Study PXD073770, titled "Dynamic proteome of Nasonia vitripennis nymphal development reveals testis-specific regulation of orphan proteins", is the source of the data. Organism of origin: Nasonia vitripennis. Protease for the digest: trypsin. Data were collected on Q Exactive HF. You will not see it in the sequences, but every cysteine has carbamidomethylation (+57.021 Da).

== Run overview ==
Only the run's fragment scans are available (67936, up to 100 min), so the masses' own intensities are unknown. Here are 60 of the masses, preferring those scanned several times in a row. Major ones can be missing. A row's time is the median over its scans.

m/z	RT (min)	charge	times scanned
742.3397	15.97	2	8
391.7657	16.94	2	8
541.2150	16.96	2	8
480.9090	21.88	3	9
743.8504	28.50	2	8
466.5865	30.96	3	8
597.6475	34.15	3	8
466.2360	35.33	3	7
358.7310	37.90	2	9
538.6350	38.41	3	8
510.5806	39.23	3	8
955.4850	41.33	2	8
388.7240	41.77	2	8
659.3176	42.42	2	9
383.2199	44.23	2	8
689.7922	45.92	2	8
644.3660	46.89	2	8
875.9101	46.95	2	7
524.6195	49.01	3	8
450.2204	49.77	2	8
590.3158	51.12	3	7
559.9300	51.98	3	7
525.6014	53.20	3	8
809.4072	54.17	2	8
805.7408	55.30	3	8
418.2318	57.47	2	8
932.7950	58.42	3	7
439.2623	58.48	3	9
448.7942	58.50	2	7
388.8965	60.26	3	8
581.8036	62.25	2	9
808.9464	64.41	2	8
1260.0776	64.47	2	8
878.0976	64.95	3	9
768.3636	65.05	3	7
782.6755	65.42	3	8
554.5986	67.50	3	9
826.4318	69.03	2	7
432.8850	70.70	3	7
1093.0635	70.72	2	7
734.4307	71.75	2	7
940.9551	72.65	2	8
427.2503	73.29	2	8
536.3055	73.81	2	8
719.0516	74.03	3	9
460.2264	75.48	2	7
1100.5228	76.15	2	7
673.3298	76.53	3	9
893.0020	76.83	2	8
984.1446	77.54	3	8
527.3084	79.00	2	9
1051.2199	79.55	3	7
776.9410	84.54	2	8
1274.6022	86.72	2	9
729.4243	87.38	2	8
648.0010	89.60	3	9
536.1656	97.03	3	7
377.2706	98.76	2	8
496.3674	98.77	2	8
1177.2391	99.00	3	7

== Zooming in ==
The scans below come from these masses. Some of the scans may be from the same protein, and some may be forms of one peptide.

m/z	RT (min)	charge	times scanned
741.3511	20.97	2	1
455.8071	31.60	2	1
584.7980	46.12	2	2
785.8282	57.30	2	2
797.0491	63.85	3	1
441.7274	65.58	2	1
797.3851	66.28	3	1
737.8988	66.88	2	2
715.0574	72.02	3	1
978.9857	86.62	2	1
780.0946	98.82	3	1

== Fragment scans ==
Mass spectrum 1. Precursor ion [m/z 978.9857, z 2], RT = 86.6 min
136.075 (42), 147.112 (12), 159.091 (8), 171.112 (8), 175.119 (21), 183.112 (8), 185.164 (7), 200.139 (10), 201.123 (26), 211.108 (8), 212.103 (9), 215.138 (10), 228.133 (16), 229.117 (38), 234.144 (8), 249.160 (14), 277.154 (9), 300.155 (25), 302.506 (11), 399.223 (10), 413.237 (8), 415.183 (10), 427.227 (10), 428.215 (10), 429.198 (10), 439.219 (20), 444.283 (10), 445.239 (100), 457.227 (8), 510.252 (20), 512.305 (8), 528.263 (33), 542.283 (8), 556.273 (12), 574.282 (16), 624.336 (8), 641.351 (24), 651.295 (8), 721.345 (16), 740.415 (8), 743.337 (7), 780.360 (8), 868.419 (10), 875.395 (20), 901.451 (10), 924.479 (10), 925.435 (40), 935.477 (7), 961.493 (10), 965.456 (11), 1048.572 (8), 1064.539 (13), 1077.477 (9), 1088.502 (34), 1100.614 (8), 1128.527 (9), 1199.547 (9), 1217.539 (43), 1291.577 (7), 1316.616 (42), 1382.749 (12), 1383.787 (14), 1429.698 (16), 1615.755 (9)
Assigned peaks: y1 +K 147.112; y2 +S 234.144; y4 +PN 445.239; y5 +E 574.282; y6 +F 721.345; y7 +F 868.419; y8 +G 925.435; y9 +Y 1088.502; y10 +E 1217.539; y11 +V 1316.616; y12 +L 1429.698; y14 +DA 1615.755; b2 +EV 229.117; b4 +LD 457.227; b5 +A 528.263; b6 +L 641.351; b7 +V 740.415; y4-H2O 427.227; y4-NH3 428.215; y5-H2O 556.273; y10-H2O 1199.547; b2-H2O 211.108; b4-H2O 439.219; b5-H2O 510.252; a2 201.123; internal PN 212.103; internal LDA 300.155; internal VLDA 399.223; internal LDAL 413.237; Y immonium 136.075
Candidate sequences:
  EVLDALVEYGFFEPNSK, probability 99%
Source protein: Glutamate decarboxylase (A0A7M7G2G6)

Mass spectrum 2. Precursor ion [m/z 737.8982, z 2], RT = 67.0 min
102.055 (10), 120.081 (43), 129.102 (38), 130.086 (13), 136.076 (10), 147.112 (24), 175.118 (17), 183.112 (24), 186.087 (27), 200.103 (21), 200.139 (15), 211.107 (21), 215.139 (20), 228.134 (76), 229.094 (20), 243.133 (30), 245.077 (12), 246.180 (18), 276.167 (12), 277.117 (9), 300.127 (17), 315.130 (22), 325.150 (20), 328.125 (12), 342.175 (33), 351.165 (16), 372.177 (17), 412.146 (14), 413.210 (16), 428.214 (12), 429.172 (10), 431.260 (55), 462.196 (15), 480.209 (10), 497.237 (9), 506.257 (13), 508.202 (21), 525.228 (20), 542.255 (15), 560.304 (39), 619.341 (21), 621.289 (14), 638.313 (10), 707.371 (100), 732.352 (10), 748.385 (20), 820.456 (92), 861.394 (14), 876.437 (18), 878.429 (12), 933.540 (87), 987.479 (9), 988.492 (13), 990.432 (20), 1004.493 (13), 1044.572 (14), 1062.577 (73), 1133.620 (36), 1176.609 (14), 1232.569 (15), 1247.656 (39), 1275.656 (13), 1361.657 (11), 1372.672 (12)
Assigned peaks: y1 +K 147.112; y2 +V 246.180; y4 +GQ 431.260; y5 +E 560.304; y6 +F 707.371; y7 +L 820.456; y8 +L 933.540; y9 +E 1062.577; y10 +A 1133.620; y11 +N 1247.656; b2 +LN 228.134; b3 +N 342.175; b4 +A 413.210; b5 +E 542.255; y1-H2O 129.102; y1-NH3 130.086; y9-H2O 1044.572; b2-NH3 211.107; b3-NH3 325.150; b5-NH3 525.228; b6-NH3 638.313; a2 200.139; internal NA 186.087; internal EL-CO 215.139; internal NN 229.094; internal EL 243.133; internal FE 277.117; internal NNA 300.127; internal NAE 315.130; internal NAEL 428.214; internal NNAE 429.172; internal FEGQ 462.196; E immonium 102.055; F immonium 120.081
Candidate sequences:
  LNNAELLFEGQVK, probability 99%
Source protein: Strictosidine synthase conserved region domain-containing protein (100118395, A0A7M7G615)

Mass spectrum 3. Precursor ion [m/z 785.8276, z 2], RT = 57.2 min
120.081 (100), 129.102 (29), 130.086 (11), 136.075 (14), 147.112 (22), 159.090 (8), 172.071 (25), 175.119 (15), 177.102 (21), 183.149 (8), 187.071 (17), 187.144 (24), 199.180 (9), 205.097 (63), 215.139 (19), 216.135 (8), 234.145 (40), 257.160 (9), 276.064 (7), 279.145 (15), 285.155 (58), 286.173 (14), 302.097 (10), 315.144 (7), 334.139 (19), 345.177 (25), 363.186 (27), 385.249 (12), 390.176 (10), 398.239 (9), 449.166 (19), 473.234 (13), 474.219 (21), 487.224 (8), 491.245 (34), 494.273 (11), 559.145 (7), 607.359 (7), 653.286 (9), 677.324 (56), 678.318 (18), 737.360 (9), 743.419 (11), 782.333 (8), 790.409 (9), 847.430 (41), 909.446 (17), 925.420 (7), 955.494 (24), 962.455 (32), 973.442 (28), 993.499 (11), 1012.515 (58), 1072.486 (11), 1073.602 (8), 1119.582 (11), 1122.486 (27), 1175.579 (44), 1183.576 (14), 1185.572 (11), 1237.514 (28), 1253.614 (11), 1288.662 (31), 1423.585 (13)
Assigned peaks: y1 +K 147.112; y2 +S 234.145; y3 +E 363.186; y4 +Q 491.245; y5 +W 677.324; y6 +L 790.409; y7 +G 847.430; y8 +D 962.455; y9 +C 1122.486; y10 +D 1237.514; y12 +GE 1423.585; b2 +FG 205.097; b3 +E 334.139; b4 +D 449.166; y1-H2O 129.102; y1-NH3 130.086; y2-H2O 216.135; y3-H2O 345.177; y4-H2O 473.234; y4-NH3 474.219; a2 177.102; internal GE 187.071; internal DC 276.064; internal GED 302.097; internal WQ 315.144; F immonium 120.081; W immonium 159.090
Candidate sequences:
  FGEDCDGLWQESK, probability 99%
Source protein: Strictosidine synthase conserved region domain-containing protein (100118395, A0A7M7G615)

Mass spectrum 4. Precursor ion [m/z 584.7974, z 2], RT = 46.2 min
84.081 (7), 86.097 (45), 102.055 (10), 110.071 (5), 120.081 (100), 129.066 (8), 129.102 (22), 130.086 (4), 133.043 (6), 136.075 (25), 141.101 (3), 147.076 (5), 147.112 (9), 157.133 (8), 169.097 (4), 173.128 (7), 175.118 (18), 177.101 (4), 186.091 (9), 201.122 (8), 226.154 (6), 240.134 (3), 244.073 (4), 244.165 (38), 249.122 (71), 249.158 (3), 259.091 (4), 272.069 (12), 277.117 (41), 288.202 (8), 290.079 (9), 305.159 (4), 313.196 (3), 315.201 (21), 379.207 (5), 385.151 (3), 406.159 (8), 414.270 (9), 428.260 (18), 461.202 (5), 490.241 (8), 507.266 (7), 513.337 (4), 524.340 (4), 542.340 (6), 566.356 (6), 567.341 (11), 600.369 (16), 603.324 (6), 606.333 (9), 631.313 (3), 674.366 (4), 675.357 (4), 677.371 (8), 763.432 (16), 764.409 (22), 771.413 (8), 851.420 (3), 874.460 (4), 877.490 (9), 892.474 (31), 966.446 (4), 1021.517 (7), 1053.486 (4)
Assigned peaks: y1 +K 147.112; y2 +P 244.165; y3 +A 315.201; y4 +V 414.270; y5 +V 513.337; y6 +S 600.369; y7 +Y 763.432; y8 +E 892.474; y9 +E 1021.517; b2 +FE 277.117; b3 +E 406.159; y1-H2O 129.102; y1-NH3 130.086; y2-H2O 226.154; y8-H2O 874.460; a2 249.122; internal AP-CO 141.101; internal AP 169.097; internal EE 259.091; K-NH3 immonium 84.081; E immonium 102.055; F immonium 120.081; Y immonium 136.075
Candidate sequences:
  FEEYSVVAPK, probability 99%
Source protein: Strictosidine synthase conserved region domain-containing protein (100118395, A0A7M7G615)

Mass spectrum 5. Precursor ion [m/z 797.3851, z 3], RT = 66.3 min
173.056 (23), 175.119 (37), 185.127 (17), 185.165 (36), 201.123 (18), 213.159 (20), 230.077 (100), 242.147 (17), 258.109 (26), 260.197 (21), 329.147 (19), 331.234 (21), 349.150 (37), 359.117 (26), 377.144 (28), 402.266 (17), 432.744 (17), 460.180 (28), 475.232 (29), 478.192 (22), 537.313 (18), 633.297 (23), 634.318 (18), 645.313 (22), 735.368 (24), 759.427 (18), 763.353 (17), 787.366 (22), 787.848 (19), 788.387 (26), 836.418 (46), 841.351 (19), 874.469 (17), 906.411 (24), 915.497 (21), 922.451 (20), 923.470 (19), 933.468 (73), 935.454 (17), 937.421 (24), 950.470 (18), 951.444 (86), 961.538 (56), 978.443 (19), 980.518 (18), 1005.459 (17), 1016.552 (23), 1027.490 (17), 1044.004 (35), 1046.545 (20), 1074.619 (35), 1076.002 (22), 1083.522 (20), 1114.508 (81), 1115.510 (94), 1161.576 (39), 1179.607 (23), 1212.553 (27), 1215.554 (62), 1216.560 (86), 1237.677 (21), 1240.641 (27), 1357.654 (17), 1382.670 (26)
Assigned peaks: y7 759.427; y9 +GV 915.497; y10 +T 1016.552; y11 +Y 1179.607; y17(2+) 922.451; b3 +GAE 258.109; b4 +A 329.147; y15-H2O(2+) 788.387
Candidate sequences:
  GAEAFASYN[Deamidated]GELYTGVHGGYVVK, probability 75%
Source protein: Strictosidine synthase conserved region domain-containing protein (100118395, A0A7M7G615), if the peptide is right

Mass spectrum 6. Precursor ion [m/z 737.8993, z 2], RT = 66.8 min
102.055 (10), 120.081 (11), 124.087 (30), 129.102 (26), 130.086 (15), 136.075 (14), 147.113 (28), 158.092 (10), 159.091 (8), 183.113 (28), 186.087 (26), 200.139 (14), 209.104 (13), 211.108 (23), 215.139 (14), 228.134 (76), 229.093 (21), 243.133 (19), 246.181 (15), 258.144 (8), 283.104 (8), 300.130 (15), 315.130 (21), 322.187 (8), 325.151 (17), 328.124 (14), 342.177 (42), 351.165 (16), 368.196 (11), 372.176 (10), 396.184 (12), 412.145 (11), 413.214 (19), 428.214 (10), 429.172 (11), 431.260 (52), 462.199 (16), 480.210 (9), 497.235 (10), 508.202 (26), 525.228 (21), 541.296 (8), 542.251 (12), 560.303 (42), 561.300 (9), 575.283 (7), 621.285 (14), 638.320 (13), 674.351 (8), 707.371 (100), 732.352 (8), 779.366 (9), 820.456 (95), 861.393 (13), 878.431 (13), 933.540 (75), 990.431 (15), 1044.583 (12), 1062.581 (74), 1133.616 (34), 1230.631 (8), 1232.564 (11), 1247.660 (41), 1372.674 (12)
The same precursor as scan 2 and at about the same time. Shared peaks include scan 2's y4, y5, y6, y7, y8, y9, y10 and y11.
Assigned peaks: y1 +K 147.113; y2 +V 246.181; y4 +GQ 431.260; y5 +E 560.303; y6 +F 707.371; y7 +L 820.456; y8 +L 933.540; y9 +E 1062.581; y10 +A 1133.616; y11 +N 1247.660; b2 +LN 228.134; b3 +N 342.177; b4 +A 413.214; b5 +E 542.251; y1-H2O 129.102; y1-NH3 130.086; y11-NH3 1230.631; b2-NH3 211.108; b3-NH3 325.151; b4-NH3 396.184; b5-NH3 525.228; b6-NH3 638.320; a2 200.139; internal NA-CO 158.092; internal NA 186.087; internal EL-CO 215.139; internal NN 229.093; internal EL 243.133; internal NNA 300.130; internal NAE 315.130; internal NAEL 428.214; internal NNAE 429.172; internal FEGQ 462.199; E immonium 102.055; F immonium 120.081
Candidate sequences:
  LNNAELLFEGQVK, probability 99%
Source protein: Strictosidine synthase conserved region domain-containing protein (100118395, A0A7M7G615)

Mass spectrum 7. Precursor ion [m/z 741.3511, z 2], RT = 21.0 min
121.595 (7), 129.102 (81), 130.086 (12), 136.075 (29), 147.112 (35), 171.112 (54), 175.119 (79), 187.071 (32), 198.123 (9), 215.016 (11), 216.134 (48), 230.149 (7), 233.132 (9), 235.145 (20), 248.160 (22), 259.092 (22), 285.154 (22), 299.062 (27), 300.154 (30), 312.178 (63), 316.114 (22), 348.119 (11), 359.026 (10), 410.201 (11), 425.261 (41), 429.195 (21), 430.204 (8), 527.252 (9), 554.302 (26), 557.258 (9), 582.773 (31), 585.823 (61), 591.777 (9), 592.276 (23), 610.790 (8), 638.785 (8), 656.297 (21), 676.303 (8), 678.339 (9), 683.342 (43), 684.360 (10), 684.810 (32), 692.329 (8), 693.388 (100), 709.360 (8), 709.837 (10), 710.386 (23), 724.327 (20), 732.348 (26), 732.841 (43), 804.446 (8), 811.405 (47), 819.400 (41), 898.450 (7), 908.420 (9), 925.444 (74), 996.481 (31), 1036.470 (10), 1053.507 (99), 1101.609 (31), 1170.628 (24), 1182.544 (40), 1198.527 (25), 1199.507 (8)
Assigned peaks: y1 +R 175.119; y2 +H 312.178; y3 +I 425.261; y4 +E 554.302; y5 +E 683.342; y6 +Q 811.405; y7 +N 925.444; y8 +A 996.481; y9 +G 1053.507; y9(2+) 527.252; y10 +E 1182.544; y10(2+) 591.777; y11(2+) +E 656.297; y12(2+) +G 684.810; b2 +LG 171.112; b3 +E 300.154; b4 +E 429.195; b6 +GA 557.258; y7-NH3 908.420; y9-NH3 1036.470; y10-H2O(2+) 582.773; y12-NH3(2+) 676.303; precursor-H2O(2+) 732.348; precursor-NH3(2+) 732.841; internal GE 187.071; internal EE 259.092; internal GEE 316.114
Candidate sequences:
  LGEEGANQEEIHR, probability 99%
Source protein: Glutamate decarboxylase (A0A7M7G2G6)

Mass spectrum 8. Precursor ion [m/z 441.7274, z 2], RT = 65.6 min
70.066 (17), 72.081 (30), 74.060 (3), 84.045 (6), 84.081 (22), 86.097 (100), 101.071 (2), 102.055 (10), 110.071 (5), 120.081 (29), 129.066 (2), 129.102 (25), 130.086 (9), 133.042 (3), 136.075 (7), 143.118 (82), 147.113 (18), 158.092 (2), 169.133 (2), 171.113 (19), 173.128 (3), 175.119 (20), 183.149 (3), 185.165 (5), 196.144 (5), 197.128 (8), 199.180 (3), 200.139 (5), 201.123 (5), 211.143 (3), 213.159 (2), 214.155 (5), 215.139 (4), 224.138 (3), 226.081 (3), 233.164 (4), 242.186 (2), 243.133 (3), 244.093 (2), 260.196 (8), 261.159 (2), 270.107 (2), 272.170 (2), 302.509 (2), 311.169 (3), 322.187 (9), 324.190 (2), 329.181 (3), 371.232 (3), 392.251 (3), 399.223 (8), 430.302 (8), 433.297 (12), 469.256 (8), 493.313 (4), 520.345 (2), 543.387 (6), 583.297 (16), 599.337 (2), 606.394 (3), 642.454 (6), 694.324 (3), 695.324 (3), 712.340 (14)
Assigned peaks: y1 +R 175.119; y2 +F 322.187; y3 +F 469.256; y4 +N 583.297; y5 +E 712.340; b2 +GL 171.113; y1-NH3 158.092; y5-H2O 694.324; a2 143.118; internal LE-CO 215.139; internal EN-H2O 226.081; internal LE 243.133; internal EN 244.093; E-H2O immonium 84.045; L/I immonium 86.097; E immonium 102.055; F immonium 120.081
Candidate sequences:
  GLENFFR, probability 99%
Source protein: Glutamate decarboxylase (A0A7M7G2G6)

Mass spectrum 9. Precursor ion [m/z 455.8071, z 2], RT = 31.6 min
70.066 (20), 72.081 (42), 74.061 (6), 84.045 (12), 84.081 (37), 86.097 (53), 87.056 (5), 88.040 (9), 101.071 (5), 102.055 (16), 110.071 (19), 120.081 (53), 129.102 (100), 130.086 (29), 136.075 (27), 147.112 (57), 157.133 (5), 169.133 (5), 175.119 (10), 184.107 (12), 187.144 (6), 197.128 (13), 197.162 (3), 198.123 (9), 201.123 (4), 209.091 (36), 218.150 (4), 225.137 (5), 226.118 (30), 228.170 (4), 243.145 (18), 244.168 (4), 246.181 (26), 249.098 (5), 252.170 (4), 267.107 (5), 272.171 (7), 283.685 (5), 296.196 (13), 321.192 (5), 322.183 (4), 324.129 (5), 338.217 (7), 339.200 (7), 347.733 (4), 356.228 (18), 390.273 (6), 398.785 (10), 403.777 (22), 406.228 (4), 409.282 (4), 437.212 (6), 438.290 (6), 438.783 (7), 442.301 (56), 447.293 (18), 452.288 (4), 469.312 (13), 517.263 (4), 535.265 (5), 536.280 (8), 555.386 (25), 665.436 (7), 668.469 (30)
Assigned peaks: y1 +K 147.112; y2 +V 246.181; y4 +PV 442.301; y5 +I 555.386; y6 +L 668.469; y7(2+) +K 398.785; b2 +NK 243.145; b3 +L 356.228; b4 +I 469.312; b5(2+) +P 283.685; b6 +V 665.436; y1-H2O 129.102; y1-NH3 130.086; y2-H2O 228.170; y7-NH3(2+) 390.273; b2-H2O 225.137; b2-NH3 226.118; b3-H2O 338.217; b3-NH3 339.200; b4-NH3 452.288; a1 87.056; precursor-NH3(2+) 447.293; internal PV-CO 169.133; internal PV 197.128; internal PVV 296.196; internal IPVV 409.282; P immonium 70.066; V immonium 72.081; K-NH3 immonium 84.081; L/I immonium 86.097
Candidate sequences:
  NKLIPVVK, probability 99%
Source protein: Strictosidine synthase conserved region domain-containing protein (100118395, A0A7M7G615)

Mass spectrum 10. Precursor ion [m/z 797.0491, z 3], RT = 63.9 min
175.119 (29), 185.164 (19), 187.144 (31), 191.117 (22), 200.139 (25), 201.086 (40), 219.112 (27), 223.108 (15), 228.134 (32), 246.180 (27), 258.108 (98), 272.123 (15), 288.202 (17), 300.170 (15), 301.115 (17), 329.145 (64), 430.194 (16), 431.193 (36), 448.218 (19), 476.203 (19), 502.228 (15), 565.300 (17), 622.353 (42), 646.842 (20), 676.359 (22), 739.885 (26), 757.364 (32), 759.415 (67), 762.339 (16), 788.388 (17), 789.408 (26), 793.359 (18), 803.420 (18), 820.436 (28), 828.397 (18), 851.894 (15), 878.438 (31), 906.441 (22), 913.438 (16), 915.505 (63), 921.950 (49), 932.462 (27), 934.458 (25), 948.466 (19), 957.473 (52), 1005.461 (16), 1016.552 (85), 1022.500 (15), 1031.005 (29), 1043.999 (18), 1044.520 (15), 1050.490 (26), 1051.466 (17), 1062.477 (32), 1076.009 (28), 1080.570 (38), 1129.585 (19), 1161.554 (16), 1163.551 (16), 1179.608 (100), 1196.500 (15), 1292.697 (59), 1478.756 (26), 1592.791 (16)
Assigned peaks: y2 +VK 246.180; y6 622.353; y7 +H 759.415; y9 +GV 915.505; y10 +T 1016.552; y11 +Y 1179.608; y12 +L 1292.697; y12(2+) 646.842; y14 +GE 1478.756; y14(2+) 739.885; y15 +N 1592.791; y16(2+) +Y 878.438; y17(2+) +S 921.950; y18(2+) +A 957.473; y19(2+) +F 1031.005; b3 +GAE 258.108; b4 +A 329.145; y15-NH3(2+) 788.388; y17-NH3(2+) 913.438; y18-H2O(2+) 948.466; y19-NH3(2+) 1022.500; internal AF-CO 191.117; internal AE 201.086; internal AF 219.112; internal AEA 272.123; internal NGE 301.115
Candidate sequences:
  GAEAFASYNGELYTGVHGGYVVK, probability 90%
Source protein: Strictosidine synthase conserved region domain-containing protein (100118395, A0A7M7G615)

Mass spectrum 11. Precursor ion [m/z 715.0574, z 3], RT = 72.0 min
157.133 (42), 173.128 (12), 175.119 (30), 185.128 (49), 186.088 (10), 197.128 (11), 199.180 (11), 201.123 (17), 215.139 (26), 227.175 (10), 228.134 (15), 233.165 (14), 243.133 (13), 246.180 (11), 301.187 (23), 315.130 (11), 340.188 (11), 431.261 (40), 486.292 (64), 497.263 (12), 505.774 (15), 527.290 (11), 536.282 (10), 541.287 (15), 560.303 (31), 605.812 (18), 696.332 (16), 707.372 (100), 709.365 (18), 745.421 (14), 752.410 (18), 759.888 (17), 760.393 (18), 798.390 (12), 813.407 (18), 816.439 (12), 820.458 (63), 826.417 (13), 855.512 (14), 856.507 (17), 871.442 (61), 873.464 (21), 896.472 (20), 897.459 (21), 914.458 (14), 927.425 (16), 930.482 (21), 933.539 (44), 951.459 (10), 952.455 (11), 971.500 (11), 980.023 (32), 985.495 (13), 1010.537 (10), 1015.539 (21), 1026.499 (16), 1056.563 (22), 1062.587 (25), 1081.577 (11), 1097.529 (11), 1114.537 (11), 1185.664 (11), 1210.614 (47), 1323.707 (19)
Compared with scan 6, this peptide measures about 668.37 Da heavier. Recurring here: scan 6's y2, y4, y5, y6, y7, y8 and y9. Shifted by that mass: that scan's b3 to 1010.537 (b9 here), b4 to 1081.577 (b10 here), b5 to 1210.614 (b11 here).
Assigned peaks: y2 +VK 246.180; y4 +GQ 431.261; y5 +E 560.303; y6 +F 707.372; y7 +L 820.458; y8 +L 933.539; y9 +E 1062.587; y15(2+) 873.464; y16(2+) +N 930.482; y17(2+) +V 980.023; y18(2+) +A 1015.539; b2 +LA 185.128; b9 1010.537; b9(2+) 505.774; b10 +A 1081.577; b10(2+) 541.287; b11 +E 1210.614; b11(2+) 605.812; b12 +L 1323.707; y17-NH3(2+) 971.500; b9-NH3(2+) 497.263; a2 157.133; internal NA 186.088; internal LL-CO 199.180; internal EL-CO 215.139; internal LL 227.175; internal LN 228.134; internal EL 243.133; internal NAE 315.130
Candidate sequences:
  LAVNDRLNNAELLFEGQVK, probability 99%
Source protein: Strictosidine synthase conserved region domain-containing protein (100118395, A0A7M7G615)

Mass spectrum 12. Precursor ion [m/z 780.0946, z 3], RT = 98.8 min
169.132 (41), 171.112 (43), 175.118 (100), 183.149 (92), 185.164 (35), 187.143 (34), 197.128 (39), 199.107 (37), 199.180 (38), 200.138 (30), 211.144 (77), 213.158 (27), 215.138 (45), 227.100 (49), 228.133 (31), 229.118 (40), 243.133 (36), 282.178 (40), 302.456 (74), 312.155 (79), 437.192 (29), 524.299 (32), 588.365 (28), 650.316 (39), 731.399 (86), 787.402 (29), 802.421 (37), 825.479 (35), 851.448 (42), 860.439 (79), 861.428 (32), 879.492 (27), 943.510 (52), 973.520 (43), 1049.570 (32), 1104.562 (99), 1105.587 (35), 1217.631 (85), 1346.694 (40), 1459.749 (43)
Assigned peaks: y1 +R 175.118; y6 731.399; y7 +E 860.439; y8 +L 973.520; y9 +M 1104.562; y10 +L 1217.631; y11 +E 1346.694; y12 +L 1459.749; y14(2+) +EL 851.448; y16(2+) +AI 943.510; y19(2+) +NPL 1105.587; b9 879.492; internal PLA 282.178
Candidate sequences:
  GANPLAIELLELMLELDAEKR, probability 99%
Source protein: mitogen-activated protein kinase (A0A7M6UCL3)

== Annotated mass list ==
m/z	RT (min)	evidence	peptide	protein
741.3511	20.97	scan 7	LGEEGANQEEIHR	Glutamate decarboxylase (A0A7M7G2G6)
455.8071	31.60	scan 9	NKLIPVVK	Strictosidine synthase conserved region domain-containing protein (A0A7M7G615)
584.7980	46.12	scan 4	FEEYSVVAPK	Strictosidine synthase conserved region domain-containing protein (A0A7M7G615)
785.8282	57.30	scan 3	FGEDCDGLWQESK	Strictosidine synthase conserved region domain-containing protein (A0A7M7G615)
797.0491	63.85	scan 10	GAEAFASYNGELYTGVHGGYVVK	Strictosidine synthase conserved region domain-containing protein (A0A7M7G615)
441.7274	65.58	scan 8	GLENFFR	Glutamate decarboxylase (A0A7M7G2G6)
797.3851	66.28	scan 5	GAEAFASYN[Deamidated]GELYTGVHGGYVVK (uncertain)	Strictosidine synthase conserved region domain-containing protein (A0A7M7G615), if the peptide is right
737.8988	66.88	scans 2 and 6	LNNAELLFEGQVK	Strictosidine synthase conserved region domain-containing protein (A0A7M7G615)
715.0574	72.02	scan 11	LAVNDRLNNAELLFEGQVK	Strictosidine synthase conserved region domain-containing protein (A0A7M7G615)
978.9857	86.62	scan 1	EVLDALVEYGFFEPNSK	Glutamate decarboxylase (A0A7M7G2G6)
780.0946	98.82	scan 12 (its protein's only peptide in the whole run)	GANPLAIELLELMLELDAEKR	mitogen-activated protein kinase (A0A7M6UCL3) (rests on one peptide)

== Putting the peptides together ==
- Scans 1, 7 and 8: 3 peptides of Glutamate decarboxylase (A0A7M7G2G6). These scans cover residues 57-73, 93-105 and 498-504 of its 534 residues.
- Scans 2, 3, 4, 6, 9, 10 and 11: 6 peptides of Strictosidine synthase conserved region domain-containing protein (100118395, A0A7M7G615). These scans cover residues 33-42, 48-89 and 93-113 of its 544 residues. Scan 5 may belong here too.